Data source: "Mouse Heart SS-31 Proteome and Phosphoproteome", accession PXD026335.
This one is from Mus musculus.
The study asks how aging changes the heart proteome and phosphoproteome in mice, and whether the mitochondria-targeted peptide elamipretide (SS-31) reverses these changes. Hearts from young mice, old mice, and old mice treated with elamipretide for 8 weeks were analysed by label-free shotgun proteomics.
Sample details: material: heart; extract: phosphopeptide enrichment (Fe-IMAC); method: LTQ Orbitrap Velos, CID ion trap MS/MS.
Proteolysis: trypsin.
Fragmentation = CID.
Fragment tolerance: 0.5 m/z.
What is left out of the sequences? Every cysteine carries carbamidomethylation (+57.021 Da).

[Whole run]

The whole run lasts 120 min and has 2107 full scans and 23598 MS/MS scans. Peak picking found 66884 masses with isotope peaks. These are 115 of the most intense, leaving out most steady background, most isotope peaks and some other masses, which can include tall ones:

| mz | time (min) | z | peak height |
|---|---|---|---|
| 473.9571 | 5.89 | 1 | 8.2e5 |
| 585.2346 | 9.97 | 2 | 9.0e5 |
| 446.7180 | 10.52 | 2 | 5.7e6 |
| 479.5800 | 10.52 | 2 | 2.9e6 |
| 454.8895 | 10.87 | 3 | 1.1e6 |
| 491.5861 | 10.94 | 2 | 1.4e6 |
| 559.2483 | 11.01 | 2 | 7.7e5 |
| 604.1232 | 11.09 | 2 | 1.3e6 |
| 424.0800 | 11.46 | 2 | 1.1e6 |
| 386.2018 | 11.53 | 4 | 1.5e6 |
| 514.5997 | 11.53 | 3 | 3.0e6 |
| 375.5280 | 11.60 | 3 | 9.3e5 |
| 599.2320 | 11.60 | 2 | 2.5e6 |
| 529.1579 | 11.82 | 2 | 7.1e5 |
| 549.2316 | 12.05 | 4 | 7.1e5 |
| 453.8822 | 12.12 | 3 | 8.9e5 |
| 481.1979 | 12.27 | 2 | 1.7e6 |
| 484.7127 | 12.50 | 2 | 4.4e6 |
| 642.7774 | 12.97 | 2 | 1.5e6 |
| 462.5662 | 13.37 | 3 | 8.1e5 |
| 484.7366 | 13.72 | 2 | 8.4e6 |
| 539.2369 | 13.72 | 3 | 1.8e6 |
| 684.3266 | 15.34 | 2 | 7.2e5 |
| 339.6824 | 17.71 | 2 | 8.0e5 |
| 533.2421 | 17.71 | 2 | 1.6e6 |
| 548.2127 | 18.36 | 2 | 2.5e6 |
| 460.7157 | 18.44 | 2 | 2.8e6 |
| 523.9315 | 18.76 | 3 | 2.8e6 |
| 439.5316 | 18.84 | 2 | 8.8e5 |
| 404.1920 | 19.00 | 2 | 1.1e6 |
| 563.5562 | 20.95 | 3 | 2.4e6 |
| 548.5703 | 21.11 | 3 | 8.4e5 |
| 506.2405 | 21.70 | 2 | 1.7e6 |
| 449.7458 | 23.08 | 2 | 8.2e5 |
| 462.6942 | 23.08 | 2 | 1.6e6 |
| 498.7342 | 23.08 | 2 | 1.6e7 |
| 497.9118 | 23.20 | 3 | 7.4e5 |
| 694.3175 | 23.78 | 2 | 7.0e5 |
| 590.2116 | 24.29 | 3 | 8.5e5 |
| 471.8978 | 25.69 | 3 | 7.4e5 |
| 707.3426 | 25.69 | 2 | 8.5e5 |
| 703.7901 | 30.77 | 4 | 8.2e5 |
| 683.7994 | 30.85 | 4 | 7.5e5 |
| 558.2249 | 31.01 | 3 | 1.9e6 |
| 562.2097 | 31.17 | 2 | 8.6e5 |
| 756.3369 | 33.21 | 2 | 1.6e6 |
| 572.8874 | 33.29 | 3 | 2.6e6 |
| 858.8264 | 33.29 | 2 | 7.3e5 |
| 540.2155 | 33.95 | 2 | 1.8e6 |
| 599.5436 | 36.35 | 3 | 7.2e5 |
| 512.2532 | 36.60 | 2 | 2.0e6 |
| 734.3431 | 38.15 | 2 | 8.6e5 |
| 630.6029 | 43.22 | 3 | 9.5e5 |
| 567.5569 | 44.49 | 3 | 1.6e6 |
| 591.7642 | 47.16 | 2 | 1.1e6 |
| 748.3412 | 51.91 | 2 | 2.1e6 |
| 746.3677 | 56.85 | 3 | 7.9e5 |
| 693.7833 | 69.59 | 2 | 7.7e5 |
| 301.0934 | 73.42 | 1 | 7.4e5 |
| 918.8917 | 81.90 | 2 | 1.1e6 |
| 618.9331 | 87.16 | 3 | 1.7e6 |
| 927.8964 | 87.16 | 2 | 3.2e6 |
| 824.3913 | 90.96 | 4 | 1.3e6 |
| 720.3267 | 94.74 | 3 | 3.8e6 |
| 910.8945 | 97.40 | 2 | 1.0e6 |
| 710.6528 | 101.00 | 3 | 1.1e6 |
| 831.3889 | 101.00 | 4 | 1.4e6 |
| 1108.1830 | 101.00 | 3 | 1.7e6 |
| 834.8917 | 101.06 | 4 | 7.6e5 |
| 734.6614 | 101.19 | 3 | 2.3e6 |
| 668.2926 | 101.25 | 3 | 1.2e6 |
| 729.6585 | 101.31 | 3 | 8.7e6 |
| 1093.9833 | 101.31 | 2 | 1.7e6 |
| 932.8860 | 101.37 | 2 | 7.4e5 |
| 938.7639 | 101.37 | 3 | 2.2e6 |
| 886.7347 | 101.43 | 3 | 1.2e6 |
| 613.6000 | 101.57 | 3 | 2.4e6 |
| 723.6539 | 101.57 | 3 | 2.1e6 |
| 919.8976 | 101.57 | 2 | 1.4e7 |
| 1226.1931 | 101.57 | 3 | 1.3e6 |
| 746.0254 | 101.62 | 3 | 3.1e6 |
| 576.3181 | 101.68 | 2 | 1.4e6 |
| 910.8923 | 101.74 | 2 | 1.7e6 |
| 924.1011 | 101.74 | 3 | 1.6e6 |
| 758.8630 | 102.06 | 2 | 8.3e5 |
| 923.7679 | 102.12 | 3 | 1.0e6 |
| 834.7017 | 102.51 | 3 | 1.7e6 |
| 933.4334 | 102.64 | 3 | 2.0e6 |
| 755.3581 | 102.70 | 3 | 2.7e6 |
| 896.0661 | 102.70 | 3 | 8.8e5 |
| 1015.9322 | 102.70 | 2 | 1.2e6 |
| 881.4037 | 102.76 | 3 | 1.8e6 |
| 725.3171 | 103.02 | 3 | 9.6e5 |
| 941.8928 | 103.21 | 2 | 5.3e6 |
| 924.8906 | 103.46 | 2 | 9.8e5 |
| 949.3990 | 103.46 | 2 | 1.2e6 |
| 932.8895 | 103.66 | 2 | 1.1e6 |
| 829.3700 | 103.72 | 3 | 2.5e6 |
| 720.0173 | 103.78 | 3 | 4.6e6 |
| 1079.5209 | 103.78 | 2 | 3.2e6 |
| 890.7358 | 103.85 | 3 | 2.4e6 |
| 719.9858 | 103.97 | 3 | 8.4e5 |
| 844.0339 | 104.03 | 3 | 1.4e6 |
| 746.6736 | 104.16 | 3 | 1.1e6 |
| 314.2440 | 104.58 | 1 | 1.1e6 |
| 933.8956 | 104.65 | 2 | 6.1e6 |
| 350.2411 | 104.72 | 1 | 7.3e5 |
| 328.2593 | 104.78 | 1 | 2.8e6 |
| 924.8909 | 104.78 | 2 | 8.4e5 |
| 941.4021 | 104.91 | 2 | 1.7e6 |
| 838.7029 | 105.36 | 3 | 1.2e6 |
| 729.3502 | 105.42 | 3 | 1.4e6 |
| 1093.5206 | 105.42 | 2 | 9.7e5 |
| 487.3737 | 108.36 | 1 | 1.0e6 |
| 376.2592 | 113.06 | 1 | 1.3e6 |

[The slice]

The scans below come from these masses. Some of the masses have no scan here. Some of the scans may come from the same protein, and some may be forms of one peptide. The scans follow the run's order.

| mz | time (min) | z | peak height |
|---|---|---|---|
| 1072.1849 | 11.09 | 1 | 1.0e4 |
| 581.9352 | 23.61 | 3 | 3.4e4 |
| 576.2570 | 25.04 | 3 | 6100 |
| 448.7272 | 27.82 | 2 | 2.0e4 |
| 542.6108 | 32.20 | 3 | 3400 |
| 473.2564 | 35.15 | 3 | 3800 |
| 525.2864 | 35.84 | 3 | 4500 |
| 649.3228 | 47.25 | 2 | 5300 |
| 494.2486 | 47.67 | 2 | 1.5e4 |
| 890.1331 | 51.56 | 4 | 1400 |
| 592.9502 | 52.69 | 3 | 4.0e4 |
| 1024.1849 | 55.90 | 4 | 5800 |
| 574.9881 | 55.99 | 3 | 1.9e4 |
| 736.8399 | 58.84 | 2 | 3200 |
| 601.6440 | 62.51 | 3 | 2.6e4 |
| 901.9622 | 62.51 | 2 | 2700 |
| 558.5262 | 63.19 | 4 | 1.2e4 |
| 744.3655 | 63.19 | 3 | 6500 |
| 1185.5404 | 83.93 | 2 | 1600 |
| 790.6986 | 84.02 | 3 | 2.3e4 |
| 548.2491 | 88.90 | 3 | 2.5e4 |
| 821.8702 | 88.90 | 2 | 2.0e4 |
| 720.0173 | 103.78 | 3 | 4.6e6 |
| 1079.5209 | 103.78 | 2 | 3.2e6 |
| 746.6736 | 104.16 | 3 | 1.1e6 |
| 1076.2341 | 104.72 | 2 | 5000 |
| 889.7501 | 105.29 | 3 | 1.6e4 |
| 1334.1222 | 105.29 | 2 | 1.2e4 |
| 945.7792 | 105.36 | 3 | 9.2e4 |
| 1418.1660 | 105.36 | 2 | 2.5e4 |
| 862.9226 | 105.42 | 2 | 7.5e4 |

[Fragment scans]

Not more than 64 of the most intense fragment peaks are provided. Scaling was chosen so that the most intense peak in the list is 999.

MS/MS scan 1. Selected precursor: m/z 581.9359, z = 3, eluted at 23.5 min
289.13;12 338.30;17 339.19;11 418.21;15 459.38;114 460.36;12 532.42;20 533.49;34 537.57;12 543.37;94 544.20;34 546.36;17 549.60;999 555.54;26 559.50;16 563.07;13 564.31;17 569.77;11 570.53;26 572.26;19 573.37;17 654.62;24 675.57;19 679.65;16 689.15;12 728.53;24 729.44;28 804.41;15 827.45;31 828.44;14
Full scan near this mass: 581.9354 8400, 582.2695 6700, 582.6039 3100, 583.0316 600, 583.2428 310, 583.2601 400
Peak annotations: 459.38 is y7++; 654.62 is y11++; 827.45 is b7; 728.53 is b12++; 729.44 is b7-H3PO4; 549.60 is parent-H3PO4+++; 828.44 is b7 13C
Peptide call: RLS(ph)STSDIEEKENR
Estimated probability: 65%
Other possibilities: RLSS(ph)TSDIEEKENR, probability 20%; RLSSTS(ph)DIEEKENR, probability 10%; RLSST(ph)SDIEEKENR, probability 5%
The doubt is over which residue is modified.

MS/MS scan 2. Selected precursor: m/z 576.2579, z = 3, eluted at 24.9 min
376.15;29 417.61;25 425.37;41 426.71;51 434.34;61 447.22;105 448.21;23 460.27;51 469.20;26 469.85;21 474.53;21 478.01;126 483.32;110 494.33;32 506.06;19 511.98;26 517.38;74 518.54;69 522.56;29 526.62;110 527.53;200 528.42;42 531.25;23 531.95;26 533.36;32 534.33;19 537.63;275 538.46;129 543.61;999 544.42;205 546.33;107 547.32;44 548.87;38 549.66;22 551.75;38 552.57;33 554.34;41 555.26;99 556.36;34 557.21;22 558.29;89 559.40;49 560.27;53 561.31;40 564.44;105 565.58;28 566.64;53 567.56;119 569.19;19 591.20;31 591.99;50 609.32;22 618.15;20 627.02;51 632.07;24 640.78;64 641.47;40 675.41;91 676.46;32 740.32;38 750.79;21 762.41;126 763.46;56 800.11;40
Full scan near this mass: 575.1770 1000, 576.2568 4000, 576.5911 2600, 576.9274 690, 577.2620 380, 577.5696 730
Peak annotations: 376.15 is y3 +NSR; 447.22 is y4 +A; 546.33 is y5 +V; 675.41 is y6 +E; 762.41 is y7 +S; 483.32 is b8++; 526.62 is b9++ +S; 434.34 is b8-H3PO4++; 478.01 is b9-H3PO4++; 543.61 is parent-H3PO4+++; 448.21 is y4 13C; 547.32 is y5 13C; 763.46 is y7 13C
Peptide call: KTGS(ph)HNM(ox)LSEVANSR
Estimated probability: 55%
Other possibilities: KT(ph)GSHNM(ox)LSEVANSR, probability 40%
The doubt is over which residue is modified.

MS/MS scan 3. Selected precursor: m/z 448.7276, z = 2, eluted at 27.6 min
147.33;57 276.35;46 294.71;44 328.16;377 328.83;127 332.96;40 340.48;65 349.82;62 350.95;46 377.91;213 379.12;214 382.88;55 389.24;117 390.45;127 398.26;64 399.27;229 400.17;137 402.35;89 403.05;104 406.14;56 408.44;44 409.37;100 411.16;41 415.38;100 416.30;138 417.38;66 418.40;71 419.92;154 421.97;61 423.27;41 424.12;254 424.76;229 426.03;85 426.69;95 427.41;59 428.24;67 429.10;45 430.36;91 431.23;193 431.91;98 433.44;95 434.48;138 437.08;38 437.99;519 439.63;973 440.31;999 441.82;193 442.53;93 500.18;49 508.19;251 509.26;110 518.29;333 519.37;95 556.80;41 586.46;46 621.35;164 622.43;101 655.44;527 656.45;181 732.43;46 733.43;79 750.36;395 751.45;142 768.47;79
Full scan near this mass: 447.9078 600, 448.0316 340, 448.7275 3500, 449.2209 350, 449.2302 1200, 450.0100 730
Peak annotations: 389.24 is y3 +LEK; 518.29 is y4 +E; 655.44 is y5 +H; 328.16 is y5++; 377.91 is y6++ +V; 379.12 is b3 +(fo)-NVH; 508.19 is b4 +E; 621.35 is b5 +L; 750.36 is b6 +E; 500.18 is y4-H2O; 732.43 is b6-H2O; 439.63 is parent-H2O++; 509.26 is b4 13C; 519.37 is y4 13C; 656.45 is y5 13C; 751.45 is b6 13C
Peptide call: (fo)-NVHELEK
Estimated probability: 85%

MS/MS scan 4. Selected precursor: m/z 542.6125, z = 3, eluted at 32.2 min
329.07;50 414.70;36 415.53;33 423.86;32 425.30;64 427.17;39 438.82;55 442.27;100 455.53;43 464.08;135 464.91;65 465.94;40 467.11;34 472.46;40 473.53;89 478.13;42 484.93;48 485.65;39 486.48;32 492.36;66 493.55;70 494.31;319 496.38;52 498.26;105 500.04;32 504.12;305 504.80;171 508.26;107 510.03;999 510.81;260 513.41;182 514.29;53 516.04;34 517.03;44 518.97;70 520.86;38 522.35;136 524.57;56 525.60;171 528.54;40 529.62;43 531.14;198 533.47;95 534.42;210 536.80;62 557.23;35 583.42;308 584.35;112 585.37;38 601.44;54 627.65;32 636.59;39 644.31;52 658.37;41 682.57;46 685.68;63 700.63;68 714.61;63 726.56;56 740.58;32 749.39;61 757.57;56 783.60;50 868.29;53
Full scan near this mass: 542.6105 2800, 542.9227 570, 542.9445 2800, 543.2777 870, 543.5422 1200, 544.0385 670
Peak annotations: 425.30 is y3 +LHR; 496.38 is y4 +A; 583.42 is y5 +S; 522.35 is b9++; 423.86 is b8-H3PO4++; 473.53 is b9-H3PO4++; 513.41 is b9-H2O++; 517.03 is b10-H3PO4++; 510.03 is parent-H3PO4+++; 584.35 is y5 13C
Peptide call: KKGSS(ph)FQTVSALHR
Estimated probability: 50%
Other possibilities: KKGS(ph)SFQTVSALHR, probability 40%; KKGSSFQT(ph)VSALHR, probability 5%
The doubt is over which residue is modified.

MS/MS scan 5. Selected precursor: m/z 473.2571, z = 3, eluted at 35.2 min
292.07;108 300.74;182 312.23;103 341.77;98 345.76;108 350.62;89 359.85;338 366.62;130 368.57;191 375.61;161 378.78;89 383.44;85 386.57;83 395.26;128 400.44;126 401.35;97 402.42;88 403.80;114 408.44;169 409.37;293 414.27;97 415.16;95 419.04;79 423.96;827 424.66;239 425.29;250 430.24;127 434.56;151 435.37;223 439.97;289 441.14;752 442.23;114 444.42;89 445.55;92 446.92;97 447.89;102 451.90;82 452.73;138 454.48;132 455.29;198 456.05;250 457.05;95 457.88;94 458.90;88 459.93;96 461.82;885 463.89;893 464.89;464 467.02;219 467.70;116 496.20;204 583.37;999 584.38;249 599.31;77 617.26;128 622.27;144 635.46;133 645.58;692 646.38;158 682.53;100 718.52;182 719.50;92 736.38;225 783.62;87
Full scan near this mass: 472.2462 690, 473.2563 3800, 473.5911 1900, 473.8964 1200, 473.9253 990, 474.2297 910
Peak annotations: 312.23 is y2 +HR; 425.29 is y3 +L; 583.37 is y5 +SA; 341.77 is y6++ +V; 645.58 is y12++; 736.38 is b7; 461.82 is b9++ +VS; 359.85 is b7-H2O++; 584.38 is y5 13C
Peptide call: KGSSFQTVSALHR
Estimated probability: 99%

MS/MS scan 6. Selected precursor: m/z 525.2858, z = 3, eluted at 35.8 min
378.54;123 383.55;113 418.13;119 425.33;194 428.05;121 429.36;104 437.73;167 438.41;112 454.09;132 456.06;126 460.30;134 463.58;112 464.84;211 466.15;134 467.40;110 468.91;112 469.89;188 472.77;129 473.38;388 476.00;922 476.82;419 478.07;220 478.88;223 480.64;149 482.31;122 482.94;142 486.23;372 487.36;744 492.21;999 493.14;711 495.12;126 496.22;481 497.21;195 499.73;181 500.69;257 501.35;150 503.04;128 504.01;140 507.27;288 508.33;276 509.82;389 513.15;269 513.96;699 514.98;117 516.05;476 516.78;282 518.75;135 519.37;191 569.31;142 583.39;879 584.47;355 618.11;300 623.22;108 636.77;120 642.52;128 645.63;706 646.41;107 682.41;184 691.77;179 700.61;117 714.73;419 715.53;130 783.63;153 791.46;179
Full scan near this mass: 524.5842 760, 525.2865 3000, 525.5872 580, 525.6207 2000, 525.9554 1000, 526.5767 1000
Relative to scan 5, this peptide measures about 156.09 Da heavier. The peaks in common include scan 5's y3, y5 and y12++.
Peak annotations: 425.33 is y3 +LHR; 583.39 is y5 +SA; 682.41 is y6 +V; 645.63 is y12++; 473.38 is y13+++ +K; 429.36 is b4; 791.46 is b7 +SFQ; 496.22 is y4 or b9++; 700.61 is b13++ or y13-H2O++; 584.47 is y5 13C
Peptide call: (fo)-KKGSSFQTVSALHR
Estimated probability: 80%

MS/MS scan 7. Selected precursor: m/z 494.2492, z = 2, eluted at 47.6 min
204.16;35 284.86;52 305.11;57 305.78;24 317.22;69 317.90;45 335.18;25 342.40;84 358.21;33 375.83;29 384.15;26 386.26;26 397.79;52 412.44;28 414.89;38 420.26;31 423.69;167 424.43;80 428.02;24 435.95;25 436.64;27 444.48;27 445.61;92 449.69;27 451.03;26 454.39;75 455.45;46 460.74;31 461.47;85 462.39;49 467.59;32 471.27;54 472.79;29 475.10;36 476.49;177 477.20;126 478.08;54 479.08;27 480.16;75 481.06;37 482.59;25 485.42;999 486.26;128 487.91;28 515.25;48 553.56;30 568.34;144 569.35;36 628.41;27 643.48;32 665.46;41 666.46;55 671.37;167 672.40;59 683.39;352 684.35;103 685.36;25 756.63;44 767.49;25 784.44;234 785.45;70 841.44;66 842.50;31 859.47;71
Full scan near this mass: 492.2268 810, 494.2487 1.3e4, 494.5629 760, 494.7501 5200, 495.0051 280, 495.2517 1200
Peak annotations: 204.16 is y2 +GK; 317.22 is y3 +L; 454.39 is y4 +H; 568.34 is y5 +N; 683.39 is y6 +D; 342.40 is y6++; 423.69 is y7++ +Y; 305.11 is b2 +(fo)-LY; 420.26 is b3 +D; 671.37 is b5 +NH; 784.44 is b6 +L; 841.44 is b7 +G; 665.46 is y6-H2O; 485.42 is parent-H2O++; 569.35 is y5 13C; 672.40 is b5 13C; 684.35 is y6 13C; 785.45 is b6 13C; 842.50 is b7 13C
Peptide call: (fo)-LYDNHLGK
Estimated probability: 80%

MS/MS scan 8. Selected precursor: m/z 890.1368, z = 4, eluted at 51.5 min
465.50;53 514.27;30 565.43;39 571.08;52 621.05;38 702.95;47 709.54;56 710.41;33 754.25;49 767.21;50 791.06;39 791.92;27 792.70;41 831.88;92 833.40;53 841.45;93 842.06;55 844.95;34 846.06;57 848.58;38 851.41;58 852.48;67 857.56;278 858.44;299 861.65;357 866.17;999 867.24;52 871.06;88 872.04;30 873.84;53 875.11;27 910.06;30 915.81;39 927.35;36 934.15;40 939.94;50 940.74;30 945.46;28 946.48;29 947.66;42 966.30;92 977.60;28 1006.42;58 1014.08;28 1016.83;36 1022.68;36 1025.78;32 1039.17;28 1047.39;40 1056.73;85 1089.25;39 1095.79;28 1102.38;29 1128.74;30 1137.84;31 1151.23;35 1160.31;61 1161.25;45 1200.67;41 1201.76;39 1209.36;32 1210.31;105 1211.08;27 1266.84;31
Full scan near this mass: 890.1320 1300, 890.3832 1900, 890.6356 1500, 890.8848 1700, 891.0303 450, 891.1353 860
Peak annotations: 946.48 is y8; 1047.39 is y9 +T; 841.45 is b14++; 831.88 is b21-H2O+++
Peptide call: RHS(ph)SDINHLVTQGRES(ph)PEGSYTDDANQEVR
Estimated probability: 30%
Other possibilities: RHSS(ph)DINHLVTQGRES(ph)PEGSYTDDANQEVR, probability 30%; RHSSDINHLVT(ph)QGRES(ph)PEGSYTDDANQEVR, probability 5%
The doubt is over which residue is modified.

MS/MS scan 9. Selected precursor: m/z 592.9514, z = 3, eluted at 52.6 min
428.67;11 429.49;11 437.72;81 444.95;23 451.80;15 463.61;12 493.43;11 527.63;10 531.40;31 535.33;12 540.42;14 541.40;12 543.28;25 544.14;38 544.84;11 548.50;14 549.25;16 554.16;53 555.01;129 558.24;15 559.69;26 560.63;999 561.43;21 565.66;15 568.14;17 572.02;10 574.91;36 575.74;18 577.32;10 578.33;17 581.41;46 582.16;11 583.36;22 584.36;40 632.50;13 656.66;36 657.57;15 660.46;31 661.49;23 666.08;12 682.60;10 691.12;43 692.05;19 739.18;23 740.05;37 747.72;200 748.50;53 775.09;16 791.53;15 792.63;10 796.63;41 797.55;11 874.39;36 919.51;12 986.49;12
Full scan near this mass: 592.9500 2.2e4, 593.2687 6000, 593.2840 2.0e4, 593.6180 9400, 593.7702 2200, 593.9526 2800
Peak annotations: 660.46 is y5; 740.05 is y11++; 796.63 is y12++ +L; 691.12 is y11-H3PO4++; 747.72 is y12-H3PO4++; 444.95 is b8-H3PO4++; 574.91 is b10-H3PO4++; 560.63 is parent-H3PO4+++
Peptide call: GKLSYT(ph)QQMEDLKR
Estimated probability: 50%
Other possibilities: GKLS(ph)YTQQMEDLKR, probability 45%
The doubt is over which residue is modified.

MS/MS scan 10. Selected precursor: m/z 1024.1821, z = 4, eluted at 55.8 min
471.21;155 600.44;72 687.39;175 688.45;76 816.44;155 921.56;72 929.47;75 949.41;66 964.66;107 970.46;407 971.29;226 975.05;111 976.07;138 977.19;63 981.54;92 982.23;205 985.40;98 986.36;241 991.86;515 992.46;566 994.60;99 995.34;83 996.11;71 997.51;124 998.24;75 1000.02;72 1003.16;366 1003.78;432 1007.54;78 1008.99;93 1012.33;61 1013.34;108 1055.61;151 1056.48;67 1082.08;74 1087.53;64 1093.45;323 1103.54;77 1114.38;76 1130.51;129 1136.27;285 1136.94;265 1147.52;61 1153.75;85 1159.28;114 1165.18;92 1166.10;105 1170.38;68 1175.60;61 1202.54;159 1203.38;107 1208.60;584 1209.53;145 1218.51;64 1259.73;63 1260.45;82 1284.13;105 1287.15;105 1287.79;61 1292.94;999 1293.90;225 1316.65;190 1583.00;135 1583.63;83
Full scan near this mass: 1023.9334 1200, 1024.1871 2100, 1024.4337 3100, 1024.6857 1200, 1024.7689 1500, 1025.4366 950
Peak annotations: 471.21 is y5; 600.44 is y6 +E; 687.39 is y7 +S; 816.44 is y8 +E; 929.47 is y9 +L; 1316.65 is y12 +EEE; 1147.52 is y20++; 995.34 is b8; 1260.45 is b21++; 1583.00 is b26++; 1055.61 is b26+++; 1093.45 is b27+++ +L; 1136.27 is b28+++ +E; 1165.18 is b29+++ +S; 1292.94 is b33+++; 964.66 is y17-H2O++; 688.45 is y7 13C
Peptide call: T(ph)LQKEADEEDSDEETSYPERSEQEEELESEPGVAK as its M+1 isotope
Estimated probability: 40%
Other possibilities: TLQKEADEEDS(ph)DEETSYPERSEQEEELESEPGVAK as its M+1 isotope, probability 20%; TLQKEADEEDSDEETS(ph)YPERSEQEEELESEPGVAK as its M+1 isotope, probability 15%; TLQKEADEEDSDEET(ph)SYPERSEQEEELESEPGVAK as its M+1 isotope, probability 5%
The doubt is over which residue is modified.

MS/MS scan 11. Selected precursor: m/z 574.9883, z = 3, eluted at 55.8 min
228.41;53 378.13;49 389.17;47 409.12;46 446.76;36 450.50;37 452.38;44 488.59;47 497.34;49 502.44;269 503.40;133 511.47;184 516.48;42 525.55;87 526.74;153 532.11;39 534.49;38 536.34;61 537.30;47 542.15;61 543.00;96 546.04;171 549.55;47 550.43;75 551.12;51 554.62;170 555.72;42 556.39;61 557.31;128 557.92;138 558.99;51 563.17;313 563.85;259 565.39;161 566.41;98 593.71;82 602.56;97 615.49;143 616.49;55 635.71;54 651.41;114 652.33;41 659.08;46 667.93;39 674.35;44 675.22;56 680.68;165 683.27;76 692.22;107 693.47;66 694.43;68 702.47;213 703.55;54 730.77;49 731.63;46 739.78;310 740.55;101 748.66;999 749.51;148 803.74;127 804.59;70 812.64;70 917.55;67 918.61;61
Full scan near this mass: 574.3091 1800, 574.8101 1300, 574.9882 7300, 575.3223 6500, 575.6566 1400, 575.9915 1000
Peak annotations: 389.17 is y3 +NQK; 502.44 is y4 +I; 615.49 is y5 +L; 702.47 is y6 +S; 917.55 is y8 +NT; 692.22 is y12++; 748.66 is y13++ +L; 812.64 is y14++ +Q; 511.47 is b9++; 667.93 is b12++ +SLI; 557.92 is y10-H2O++; 739.78 is y13-H2O++; 546.04 is b10-H2O++; 602.56 is b11-H2O++; 803.74 is y7 or y14-H2O++; 616.49 is y5 13C; 703.55 is y6 13C
Peptide call: VQLLHSQNTSLINQK
Estimated probability: 99%

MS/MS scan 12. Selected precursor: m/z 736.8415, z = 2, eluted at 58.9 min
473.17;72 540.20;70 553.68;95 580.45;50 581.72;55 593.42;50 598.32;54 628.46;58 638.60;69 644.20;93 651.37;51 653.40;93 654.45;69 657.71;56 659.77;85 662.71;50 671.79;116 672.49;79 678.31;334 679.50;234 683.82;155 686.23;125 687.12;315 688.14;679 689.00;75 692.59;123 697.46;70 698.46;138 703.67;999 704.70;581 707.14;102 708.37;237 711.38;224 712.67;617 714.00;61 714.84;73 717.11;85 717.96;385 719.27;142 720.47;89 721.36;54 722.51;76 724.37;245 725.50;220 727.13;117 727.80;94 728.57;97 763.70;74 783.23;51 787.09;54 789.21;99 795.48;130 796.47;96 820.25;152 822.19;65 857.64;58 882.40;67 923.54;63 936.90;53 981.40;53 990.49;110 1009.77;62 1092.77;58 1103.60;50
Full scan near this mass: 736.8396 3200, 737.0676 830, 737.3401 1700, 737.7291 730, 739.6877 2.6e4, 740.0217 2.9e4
Peak annotations: 678.31 is y6; 820.25 is y8 +AA; 990.49 is y10 +GL; 540.20 is b5; 653.40 is b6 +L; 724.37 is b7 +A; 795.48 is b8 +A; 580.45 is y6-H3PO4; 651.37 is y7-H3PO4; 722.51 is y8-H3PO4; 1103.60 is b12-H3PO4; 688.14 is parent-H3PO4++; 727.80 is parent-H2O++
Peptide call: (ac)-MHATGLAAPAGT(ph)PR
Estimated probability: 99%

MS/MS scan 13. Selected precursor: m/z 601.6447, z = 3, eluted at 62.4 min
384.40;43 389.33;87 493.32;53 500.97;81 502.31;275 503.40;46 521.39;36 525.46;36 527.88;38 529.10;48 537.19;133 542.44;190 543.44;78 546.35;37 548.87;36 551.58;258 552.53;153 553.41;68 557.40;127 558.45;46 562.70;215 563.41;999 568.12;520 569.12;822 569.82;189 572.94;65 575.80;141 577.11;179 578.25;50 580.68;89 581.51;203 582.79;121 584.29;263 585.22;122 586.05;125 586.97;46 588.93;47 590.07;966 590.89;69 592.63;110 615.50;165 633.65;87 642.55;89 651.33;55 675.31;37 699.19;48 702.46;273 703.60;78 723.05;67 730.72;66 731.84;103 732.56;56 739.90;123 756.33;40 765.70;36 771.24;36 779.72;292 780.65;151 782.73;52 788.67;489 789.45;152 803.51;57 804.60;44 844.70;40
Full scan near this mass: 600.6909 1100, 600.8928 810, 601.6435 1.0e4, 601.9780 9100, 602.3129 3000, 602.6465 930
Relative to scan 11, this peptide measures about 79.97 Da heavier. Recurring here: that scan's y3, y4, y5 and y6. Shifted by that mass, divided by the ion's charge: scan 11's b9++ to 551.58, y12++ to 731.84, y13++ to 788.67.
Peak annotations: 389.33 is y3 +NQK; 502.31 is y4 +I; 615.50 is y5 +L; 702.46 is y6 +S; 675.31 is y11++; 731.84 is y12++ +L; 788.67 is y13++ +L; 500.97 is b8++; 551.58 is b9++ +T; 542.44 is b9-H2O++; 569.12 is parent-H3PO4+++; 503.40 is y4 13C; 703.60 is y6 13C
Peptide call: VQLLHS(ph)QNTSLINQK
Estimated probability: 90%
Other possibilities: VQLLHSQNT(ph)SLINQK, probability 5%
The doubt is over which residue is modified.

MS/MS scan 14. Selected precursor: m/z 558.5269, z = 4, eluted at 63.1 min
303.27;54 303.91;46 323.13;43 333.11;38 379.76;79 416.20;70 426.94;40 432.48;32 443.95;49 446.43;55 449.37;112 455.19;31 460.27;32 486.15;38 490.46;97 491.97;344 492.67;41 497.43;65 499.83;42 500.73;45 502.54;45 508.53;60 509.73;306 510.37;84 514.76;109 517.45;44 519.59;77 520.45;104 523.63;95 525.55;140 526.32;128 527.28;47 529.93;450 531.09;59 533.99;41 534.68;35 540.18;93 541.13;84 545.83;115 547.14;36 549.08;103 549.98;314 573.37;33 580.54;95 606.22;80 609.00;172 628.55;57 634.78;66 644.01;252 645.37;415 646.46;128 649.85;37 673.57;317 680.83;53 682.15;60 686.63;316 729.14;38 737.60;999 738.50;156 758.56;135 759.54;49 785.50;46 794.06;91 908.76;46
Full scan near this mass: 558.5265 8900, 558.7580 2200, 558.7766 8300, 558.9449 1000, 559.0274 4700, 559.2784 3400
Peak annotations: 303.27 is y2 +QR; 416.20 is y3 +L; 645.37 is y5 +DN; 758.56 is y6 +I; 609.00 is b11++; 673.57 is b12++ +E; 449.37 is b12+++; 737.60 is b13++ +Q; 491.97 is b13+++; 794.06 is b14++ +I; 529.93 is b14+++; 606.22 is b16+++ +DN; 644.01 is b17+++ +L; 686.63 is b18+++ +Q; 514.76 is b9-H2O++; 580.54 is b10++ or b5; 646.46 is y5 13C; 759.54 is y6 13C
Peptide call: KKHADS(ph)VAELGEQIDNLQR
Estimated probability: 99%

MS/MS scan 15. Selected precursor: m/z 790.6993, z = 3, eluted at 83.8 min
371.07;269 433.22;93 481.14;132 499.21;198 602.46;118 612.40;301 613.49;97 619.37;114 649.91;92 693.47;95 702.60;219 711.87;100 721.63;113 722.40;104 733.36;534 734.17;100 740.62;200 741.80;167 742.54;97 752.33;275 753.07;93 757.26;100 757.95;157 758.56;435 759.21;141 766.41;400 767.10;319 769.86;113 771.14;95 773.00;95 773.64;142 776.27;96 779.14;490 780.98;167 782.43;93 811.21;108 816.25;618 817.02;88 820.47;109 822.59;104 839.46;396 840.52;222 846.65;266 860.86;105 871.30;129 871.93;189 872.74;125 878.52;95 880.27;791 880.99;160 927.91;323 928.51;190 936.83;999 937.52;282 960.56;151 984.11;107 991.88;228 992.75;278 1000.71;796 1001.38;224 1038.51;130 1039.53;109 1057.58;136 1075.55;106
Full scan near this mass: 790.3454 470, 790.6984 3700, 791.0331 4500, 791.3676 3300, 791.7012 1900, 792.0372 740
Peak annotations: 433.22 is y3 +EER; 619.37 is y5 +DA; 733.36 is y6 +N; 960.56 is y8 +NL; 1075.55 is y9 +D; 602.46 is y10++ +Q; 702.60 is y12++ +AE; 766.41 is y13++ +Q; 816.25 is y14++ +V; 880.27 is y15++ +Q; 936.83 is y16++ +L; 1000.71 is y17++ +Q; 499.21 is b4; 612.40 is b5 +L; 839.46 is b7 +QV; 1038.51 is b9 +QA; 613.49 is b5 13C; 734.17 is y6 13C; 840.52 is b7 13C; 1039.53 is b9 13C
Peptide call: (fo)-NDLQLQVQAEQDNLNDAEER
Estimated probability: 85%

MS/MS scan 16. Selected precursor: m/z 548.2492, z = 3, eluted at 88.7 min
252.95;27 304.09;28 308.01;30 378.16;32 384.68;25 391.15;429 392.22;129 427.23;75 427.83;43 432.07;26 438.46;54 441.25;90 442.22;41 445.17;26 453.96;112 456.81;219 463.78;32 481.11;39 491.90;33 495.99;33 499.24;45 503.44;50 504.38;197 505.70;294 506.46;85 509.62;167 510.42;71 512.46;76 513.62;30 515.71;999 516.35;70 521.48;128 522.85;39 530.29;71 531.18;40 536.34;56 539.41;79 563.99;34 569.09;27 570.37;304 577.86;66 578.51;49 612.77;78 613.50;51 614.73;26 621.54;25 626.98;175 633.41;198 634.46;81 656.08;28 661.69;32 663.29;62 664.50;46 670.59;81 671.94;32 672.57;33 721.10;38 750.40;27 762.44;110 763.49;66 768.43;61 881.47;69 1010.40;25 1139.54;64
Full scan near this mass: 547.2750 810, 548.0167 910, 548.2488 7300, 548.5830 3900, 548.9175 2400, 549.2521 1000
Peak annotations: 391.15 is y3 +SER; 504.38 is y4 +I; 633.41 is y5 +E; 762.44 is y6 +E; 438.46 is y7++ +L; 721.10 is y11++; 768.43 is b6; 384.68 is b6++; 881.47 is b7 +L; 441.25 is b7++; 1010.40 is b8 +E; 505.70 is b8++; 1139.54 is b9 +E; 570.37 is b9++; 626.98 is b10++ +I; 670.59 is b11++ +S; 671.94 is y11-H3PO4++; 750.40 is b6-H2O; 456.81 is b8-H3PO4++; 521.48 is b9-H3PO4++; 577.86 is b10-H3PO4++; 621.54 is b11-H3PO4++; 515.71 is parent-H3PO4+++; 392.22 is y3 13C; 634.46 is y5 13C; 763.49 is y6 13C
Peptide call: SDLS(ph)RELEEISER
Estimated probability: 85%
Other possibilities: S(ph)DLSRELEEISER, probability 10%
The doubt is over which residue is modified.

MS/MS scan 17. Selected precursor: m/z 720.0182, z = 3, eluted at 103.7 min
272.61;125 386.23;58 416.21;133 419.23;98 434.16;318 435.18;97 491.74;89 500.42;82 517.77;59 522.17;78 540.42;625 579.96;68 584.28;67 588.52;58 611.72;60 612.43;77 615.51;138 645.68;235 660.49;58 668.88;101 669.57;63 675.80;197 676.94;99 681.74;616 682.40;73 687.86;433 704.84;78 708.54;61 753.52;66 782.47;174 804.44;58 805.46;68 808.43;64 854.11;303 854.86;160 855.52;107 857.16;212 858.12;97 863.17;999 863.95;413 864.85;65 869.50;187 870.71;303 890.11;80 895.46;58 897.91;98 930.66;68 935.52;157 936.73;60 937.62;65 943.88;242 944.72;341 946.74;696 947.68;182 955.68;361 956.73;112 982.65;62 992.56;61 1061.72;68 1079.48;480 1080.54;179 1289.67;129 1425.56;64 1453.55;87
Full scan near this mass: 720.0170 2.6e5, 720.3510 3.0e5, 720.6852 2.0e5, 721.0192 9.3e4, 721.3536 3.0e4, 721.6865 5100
Peak annotations: 419.23 is y3 +FPR; 615.51 is y5 +PV; 782.47 is y6 +S(ph); 869.50 is y7 +S; 982.65 is y8 +L; 612.43 is y11++ +GSP; 668.88 is y12++ +L; 863.17 is y16++; 955.68 is y19++ +GGA; 434.16 is b5; 935.52 is b10; 540.42 is b12++ +GS; 1289.67 is b14 +PL; 645.68 is b14++; 870.71 is b18++; 500.42 is y4-H2O; 386.23 is y7-H3PO4++; 854.11 is y16-H2O++; 416.21 is b5-H2O; 804.44 is b9-H2O; 579.96 is b13-H2O++; 491.74 is y8++ or y9-H3PO4++; 943.88 is b19++ or b20-H3PO4++; 1079.48 is y9 or b12; 687.86 is parent-H3PO4+++; 435.18 is b5 13C
Peptide call: TFGGAPGFSLGSPLSS(ph)PVFPR
Estimated probability: 95%

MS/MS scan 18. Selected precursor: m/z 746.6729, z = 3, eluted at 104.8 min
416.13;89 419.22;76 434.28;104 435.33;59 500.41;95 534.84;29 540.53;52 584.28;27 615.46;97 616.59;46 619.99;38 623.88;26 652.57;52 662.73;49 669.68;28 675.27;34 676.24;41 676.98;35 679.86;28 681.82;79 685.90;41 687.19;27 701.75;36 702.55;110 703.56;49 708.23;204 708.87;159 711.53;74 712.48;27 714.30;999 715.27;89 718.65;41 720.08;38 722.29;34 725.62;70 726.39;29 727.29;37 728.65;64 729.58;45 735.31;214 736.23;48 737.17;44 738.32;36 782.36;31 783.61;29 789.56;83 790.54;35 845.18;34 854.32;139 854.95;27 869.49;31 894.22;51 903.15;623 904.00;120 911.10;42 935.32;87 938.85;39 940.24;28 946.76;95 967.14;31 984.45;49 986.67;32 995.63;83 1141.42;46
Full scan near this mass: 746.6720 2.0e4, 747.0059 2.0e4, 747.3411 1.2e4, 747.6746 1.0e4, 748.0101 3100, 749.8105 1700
Compared with scan 17, this peptide measures about 79.96 Da heavier. Shared peaks include scan 17's b5, y3, y5, y6 and y7. Moved by the same mass, divided by the ion's charge: that scan's y12++ to 708.87, y16++ to 903.15, y19++ to 995.63.
Peak annotations: 419.22 is y3 +FPR; 615.46 is y5 +PV; 782.36 is y6 +S(ph); 869.49 is y7 +S; 623.88 is y10++ +S(ph)PL; 708.87 is y12++ +LG; 903.15 is y16++; 995.63 is y19++ +GGA; 434.28 is b5; 735.31 is b8 +PGF; 500.41 is y4-H2O; 946.76 is y19-H3PO4++; 416.13 is b5-H2O; 854.32 is y15++ or y16-H3PO4++; 935.32 is b10 or b19-H3PO4++; 714.30 is parent-H3PO4+++; 616.59 is y5 13C; 736.23 is b8 13C
Peptide call: TFGGAPGFSLGS(ph)PLSS(ph)PVFPR
Estimated probability: 75%
Other possibilities: TFGGAPGFS(ph)LGSPLSS(ph)PVFPR, probability 10%; TFGGAPGFS(ph)LGS(ph)PLSSPVFPR, probability 5%
The doubt is over which residue is modified.

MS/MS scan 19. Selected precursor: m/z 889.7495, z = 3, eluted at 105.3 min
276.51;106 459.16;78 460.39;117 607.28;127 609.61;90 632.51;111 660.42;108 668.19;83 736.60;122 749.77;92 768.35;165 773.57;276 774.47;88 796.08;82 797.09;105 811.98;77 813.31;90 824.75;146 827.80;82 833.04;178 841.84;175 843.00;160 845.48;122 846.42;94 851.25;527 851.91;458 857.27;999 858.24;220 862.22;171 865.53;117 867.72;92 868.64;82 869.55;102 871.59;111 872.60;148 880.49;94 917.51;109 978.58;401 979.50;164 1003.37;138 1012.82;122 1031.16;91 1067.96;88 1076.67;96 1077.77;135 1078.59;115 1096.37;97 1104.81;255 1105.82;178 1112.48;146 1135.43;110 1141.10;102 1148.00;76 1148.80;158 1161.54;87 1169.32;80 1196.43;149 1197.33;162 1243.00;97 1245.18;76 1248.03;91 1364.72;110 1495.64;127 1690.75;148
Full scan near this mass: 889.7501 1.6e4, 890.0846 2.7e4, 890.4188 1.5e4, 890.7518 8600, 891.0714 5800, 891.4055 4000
Peak annotations: 276.51 is y2 +TR; 460.39 is y4 +LA; 607.28 is y5 +F; 736.60 is y6 +E; 978.58 is y8 +NQ; 1077.77 is y9 +V; 1148.80 is y10 +A; 632.51 is y11++ +D; 668.19 is y12++ +A; 768.35 is y14++ +SL; 841.84 is y15++ +F; 1076.67 is y19++; 1169.32 is y22++ +GAG; 459.16 is b4; 871.59 is b8; 796.08 is b15++; 845.48 is b16++ +V; 1031.16 is b19++ +NQE; 1104.81 is b20++ +F; 1003.37 is y18-H2O++; 660.42 is b7-H3PO4; 773.57 is b8-H3PO4; 917.51 is b18-H3PO4++; 1112.48 is b21-H3PO4++; 1148.00 is b22-H3PO4++; 857.27 is parent-H3PO4+++; 774.47 is b8-H3PO4 13C; 979.50 is y8 13C; 1078.59 is y9 13C
Peptide call: S(ph)YGAGELLDFSLADAVNQEFLATR
Estimated probability: 85%
Other possibilities: SYGAGELLDFS(ph)LADAVNQEFLATR, probability 10%
The doubt is over which residue is modified.

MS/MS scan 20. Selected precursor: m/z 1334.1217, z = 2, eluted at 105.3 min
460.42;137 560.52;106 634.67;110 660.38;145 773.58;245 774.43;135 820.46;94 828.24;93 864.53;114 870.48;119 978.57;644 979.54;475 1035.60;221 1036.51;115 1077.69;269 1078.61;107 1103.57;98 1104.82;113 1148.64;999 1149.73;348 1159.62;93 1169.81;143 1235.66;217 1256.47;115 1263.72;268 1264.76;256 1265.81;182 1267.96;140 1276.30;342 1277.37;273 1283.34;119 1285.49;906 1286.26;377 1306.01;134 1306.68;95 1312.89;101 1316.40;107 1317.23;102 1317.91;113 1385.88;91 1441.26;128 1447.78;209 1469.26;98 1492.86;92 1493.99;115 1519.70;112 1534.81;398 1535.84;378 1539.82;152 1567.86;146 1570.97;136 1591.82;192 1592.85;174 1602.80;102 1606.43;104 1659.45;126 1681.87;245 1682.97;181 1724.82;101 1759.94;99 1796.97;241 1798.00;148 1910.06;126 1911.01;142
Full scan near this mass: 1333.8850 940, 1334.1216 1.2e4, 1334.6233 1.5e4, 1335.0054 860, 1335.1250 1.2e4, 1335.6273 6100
The same neutral mass as scan 19, in a different charge state and at about the same time. The peaks in common include that scan's y4, y8, y9 and y10.
Peak annotations: 460.42 is y4; 864.53 is y7 +QEF; 978.57 is y8 +N; 1077.69 is y9 +V; 1148.64 is y10 +A; 1263.72 is y11 +D; 1447.78 is y13 +LA; 1534.81 is y14 +S; 1681.87 is y15 +F; 1796.97 is y16 +D; 1910.06 is y17 +L; 1519.70 is b14; 660.38 is b7-H3PO4; 1035.60 is b10-H3PO4; 1235.66 is b12-H3PO4; 1306.68 is b13-H3PO4; 1492.86 is b15-H3PO4; 1591.82 is b16-H3PO4; 1285.49 is parent-H3PO4++; 979.54 is y8 13C; 1036.51 is b10-H3PO4 13C; 1078.61 is y9 13C; 1149.73 is y10 13C; 1264.76 is y11 13C; 1535.84 is y14 13C; 1592.85 is b16-H3PO4 13C; 1682.97 is y15 13C; 1798.00 is y16 13C; 1911.01 is y17 13C
Peptide call: S(ph)YGAGELLDFSLADAVNQEFLATR
Estimated probability: 99%

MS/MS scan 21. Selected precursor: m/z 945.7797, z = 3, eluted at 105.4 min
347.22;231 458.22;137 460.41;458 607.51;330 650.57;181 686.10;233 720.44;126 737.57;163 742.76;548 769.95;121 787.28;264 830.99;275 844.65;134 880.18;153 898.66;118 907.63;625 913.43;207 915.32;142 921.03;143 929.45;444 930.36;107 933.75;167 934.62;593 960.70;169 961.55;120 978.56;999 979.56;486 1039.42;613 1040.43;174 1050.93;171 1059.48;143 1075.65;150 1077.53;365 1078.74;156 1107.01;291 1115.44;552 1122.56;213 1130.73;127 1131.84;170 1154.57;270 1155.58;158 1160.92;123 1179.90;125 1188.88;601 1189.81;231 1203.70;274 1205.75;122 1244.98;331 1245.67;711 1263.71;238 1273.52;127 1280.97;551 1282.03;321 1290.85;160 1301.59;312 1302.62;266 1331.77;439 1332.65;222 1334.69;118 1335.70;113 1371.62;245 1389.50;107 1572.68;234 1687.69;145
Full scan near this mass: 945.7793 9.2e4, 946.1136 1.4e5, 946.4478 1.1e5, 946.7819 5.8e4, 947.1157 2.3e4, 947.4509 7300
Relative to scan 20, this peptide measures about 168.09 Da heavier. Recurring here: that scan's y4, y8, y9 and y11. Moved by the same mass: scan 20's b14 to 1687.69 (b16 here).
Peak annotations: 347.22 is y3 +ATR; 460.41 is y4 +L; 607.51 is y5 +F; 978.56 is y8 +NQE; 1077.53 is y9 +V; 1263.71 is y11 +DA; 1334.69 is y12 +A; 1039.42 is b10; 1154.57 is b11 +D; 1301.59 is b12 +F; 1572.68 is b15 +SLA; 787.28 is b15++; 1687.69 is b16 +D; 844.65 is b16++; 880.18 is b17++ +A; 929.45 is b18++ +V; 1050.93 is b20++ +NQ; 1115.44 is b21++ +E; 1188.88 is b22++ +F; 1244.98 is b23++ +L; 1280.97 is b24++ +A; 1130.73 is y10-H2O; 458.22 is b5-H3PO4; 1203.70 is b12-H3PO4; 686.10 is b13-H2O++; 830.99 is b17-H3PO4++; 1273.52 is a12; 913.43 is parent-H3PO4+++; 979.56 is y8 13C; 1040.43 is b10 13C; 1155.58 is b11 13C; 1302.62 is b12 13C; 1335.70 is y12 13C
Peptide call: APS(ph)YGAGELLDFSLADAVNQEFLATR
Estimated probability: 85%
Other possibilities: APSY(ph)GAGELLDFSLADAVNQEFLATR, probability 10%
The doubt is over which residue is modified.

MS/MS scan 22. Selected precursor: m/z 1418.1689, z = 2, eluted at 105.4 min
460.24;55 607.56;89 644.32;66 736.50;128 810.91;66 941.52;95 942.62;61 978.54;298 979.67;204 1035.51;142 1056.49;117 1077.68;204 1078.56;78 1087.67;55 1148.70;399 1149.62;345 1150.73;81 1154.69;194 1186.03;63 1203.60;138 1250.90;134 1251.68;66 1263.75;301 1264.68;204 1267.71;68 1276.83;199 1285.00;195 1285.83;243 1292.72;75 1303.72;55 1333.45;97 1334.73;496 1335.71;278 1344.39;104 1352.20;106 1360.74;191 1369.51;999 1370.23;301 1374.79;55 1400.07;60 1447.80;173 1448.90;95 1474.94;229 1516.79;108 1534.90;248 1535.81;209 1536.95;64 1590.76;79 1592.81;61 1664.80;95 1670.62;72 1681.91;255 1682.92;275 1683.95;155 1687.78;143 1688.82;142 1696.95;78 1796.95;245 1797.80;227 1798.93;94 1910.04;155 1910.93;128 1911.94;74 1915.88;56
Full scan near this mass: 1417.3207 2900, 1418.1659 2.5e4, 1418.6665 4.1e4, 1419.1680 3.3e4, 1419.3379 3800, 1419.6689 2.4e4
The same neutral mass as scan 21, at another charge and at about the same time. The peaks in common include scan 21's b11, b16, y4, y5, y8, y9, y11 and y12.
Peak annotations: 460.24 is y4; 607.56 is y5 +F; 736.50 is y6 +E; 978.54 is y8 +NQ; 1077.68 is y9 +V; 1148.70 is y10 +A; 1263.75 is y11 +D; 1334.73 is y12 +A; 1447.80 is y13 +L; 1534.90 is y14 +S; 1681.91 is y15 +F; 1796.95 is y16 +D; 1910.04 is y17 +L; 1250.90 is y23++; 1154.69 is b11; 1687.78 is b16; 1516.79 is y14-H2O; 1664.80 is y15-NH3; 941.52 is b10-H3PO4; 1056.49 is b11-H3PO4; 1203.60 is b12-H3PO4; 1474.94 is b15-H3PO4; 1369.51 is parent-H3PO4++; 942.62 is b10-H3PO4 13C; 979.67 is y8 13C; 1078.56 is y9 13C; 1149.62 is y10 13C; 1264.68 is y11 13C; 1335.71 is y12 13C; 1448.90 is y13 13C; 1535.81 is y14 13C; 1682.92 is y15 13C; 1688.82 is b16 13C; 1797.80 is y16 13C; 1910.93 is y17 13C
Peptide call: APS(ph)YGAGELLDFSLADAVNQEFLATR
Estimated probability: 99%

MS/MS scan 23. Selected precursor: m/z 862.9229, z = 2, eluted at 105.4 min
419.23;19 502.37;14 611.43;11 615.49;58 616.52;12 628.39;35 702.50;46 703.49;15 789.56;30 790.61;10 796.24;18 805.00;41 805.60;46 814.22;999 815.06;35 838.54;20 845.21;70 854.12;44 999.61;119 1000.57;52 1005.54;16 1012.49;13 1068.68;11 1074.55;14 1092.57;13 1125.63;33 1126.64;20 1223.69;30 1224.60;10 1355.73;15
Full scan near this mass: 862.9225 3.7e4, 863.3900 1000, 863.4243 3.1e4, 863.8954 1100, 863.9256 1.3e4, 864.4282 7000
Peak annotations: 615.49 is y5; 702.50 is y6 +S; 789.56 is y7 +S; 999.61 is y9 +PL; 1223.69 is y11 +GS(ph); 502.37 is b5; 1068.68 is y10-H3PO4; 1125.63 is y11-H3PO4; 628.39 is b7-H3PO4; 838.54 is b9-H3PO4; 1005.54 is b10-H2O; 1092.57 is b11-H2O; 1355.73 is b14-H3PO4; 814.22 is parent-H3PO4++; 854.12 is parent-H2O++; 616.52 is y5 13C; 703.49 is y6 13C; 790.61 is y7 13C; 1000.57 is y9 13C; 1126.64 is y11-H3PO4 13C; 1224.60 is y11 13C
Peptide call: PGFSLGS(ph)PLSSPVFPR
Estimated probability: 99%

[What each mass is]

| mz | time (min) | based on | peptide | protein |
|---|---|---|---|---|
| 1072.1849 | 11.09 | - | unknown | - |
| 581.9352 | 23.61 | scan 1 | RLS(ph)STSDIEEKENR (site uncertain) | Ppp1r12b |
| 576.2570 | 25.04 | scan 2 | KTGS(ph)HNM(ox)LSEVANSR (site uncertain) | Ppp1r12b |
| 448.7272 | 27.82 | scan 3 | (fo)-NVHELEK | Myh6 (or a close relative) |
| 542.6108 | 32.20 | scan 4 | KKGSS(ph)FQTVSALHR (site uncertain) | Myh6 (or a close relative) |
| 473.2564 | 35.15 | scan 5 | KGSSFQTVSALHR | Myh6 (or a close relative) |
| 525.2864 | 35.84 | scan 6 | (fo)-KKGSSFQTVSALHR (uncertain) | Myh6 (or a close relative), if the peptide is right |
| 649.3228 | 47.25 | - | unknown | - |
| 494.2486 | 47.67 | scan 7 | (fo)-LYDNHLGK (uncertain) | Myh6 (or a close relative), if the peptide is right |
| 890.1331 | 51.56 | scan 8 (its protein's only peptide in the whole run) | RHS(ph)SDINHLVTQGRES(ph)PEGSYTDDANQEVR (only a guess) | Fnbp1l, if the peptide is right (rests on one peptide) |
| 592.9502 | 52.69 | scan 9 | GKLSYT(ph)QQMEDLKR (site uncertain) | Myh6 |
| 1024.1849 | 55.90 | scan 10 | T(ph)LQKEADEEDSDEETSYPERSEQEEELESEPGVAK as its M+1 isotope (site uncertain) | Mtres1 |
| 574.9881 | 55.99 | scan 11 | VQLLHSQNTSLINQK | Myh6 (or a close relative) |
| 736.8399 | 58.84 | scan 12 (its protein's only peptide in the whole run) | (ac)-MHATGLAAPAGT(ph)PR | Yif1b (rests on one peptide) |
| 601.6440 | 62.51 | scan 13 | VQLLHS(ph)QNTSLINQK (site uncertain) | Myh6 (or a close relative) |
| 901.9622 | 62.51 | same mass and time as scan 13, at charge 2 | VQLLHS(ph)QNTSLINQK (site uncertain) | Myh6 (or a close relative) |
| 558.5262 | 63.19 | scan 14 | KKHADS(ph)VAELGEQIDNLQR | Myh6 (or a close relative) |
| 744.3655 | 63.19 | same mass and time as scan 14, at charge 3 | KKHADS(ph)VAELGEQIDNLQR | Myh6 (or a close relative) |
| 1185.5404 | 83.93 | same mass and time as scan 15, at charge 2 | (fo)-NDLQLQVQAEQDNLNDAEER | Myh6 |
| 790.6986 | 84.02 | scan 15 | (fo)-NDLQLQVQAEQDNLNDAEER | Myh6 |
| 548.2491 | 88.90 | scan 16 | SDLS(ph)RELEEISER (site uncertain) | Myh6 (or a close relative) |
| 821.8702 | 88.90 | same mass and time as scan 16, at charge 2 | SDLS(ph)RELEEISER (site uncertain) | Myh6 (or a close relative) |
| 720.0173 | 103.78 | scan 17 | TFGGAPGFSLGSPLSS(ph)PVFPR | Des |
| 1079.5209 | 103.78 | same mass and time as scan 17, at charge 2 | TFGGAPGFSLGSPLSS(ph)PVFPR | Des |
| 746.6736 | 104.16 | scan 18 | TFGGAPGFSLGS(ph)PLSS(ph)PVFPR (site uncertain) | Des |
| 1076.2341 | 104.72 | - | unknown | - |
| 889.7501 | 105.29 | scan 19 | S(ph)YGAGELLDFSLADAVNQEFLATR (site uncertain) | Des |
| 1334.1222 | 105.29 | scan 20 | S(ph)YGAGELLDFSLADAVNQEFLATR | Des |
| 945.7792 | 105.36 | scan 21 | APS(ph)YGAGELLDFSLADAVNQEFLATR (site uncertain) | Des |
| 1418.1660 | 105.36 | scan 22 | APS(ph)YGAGELLDFSLADAVNQEFLATR | Des |
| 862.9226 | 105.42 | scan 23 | PGFSLGS(ph)PLSSPVFPR | Des |

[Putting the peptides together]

- Scans 1 and 2: 2 peptides of Protein phosphatase 1 regulatory subunit 12B (Ppp1r12b, Q8BG95). These scans cover residues 443-457 and 500-513 of its 976 residues.
- Scans 3, 4, 5, 9, 11, 13, 14, 15 and 16: 8 peptides of Myosin-6 (Myh6, Q02566). These scans cover residues 641-654, 887-906, 1139-1151, 1196-1214, 1306-1319, 1524-1530 and 1715-1729 of its 1938 residues. 6 of the peptides could also come from a close relative. Scans 6 and 7 may belong here too.
- Scans 17, 18, 19, 20, 21, 22 and 23: 4 peptides of Desmin (Des, P31001). These scans cover residues 17-37 and 79-104 of its 469 residues.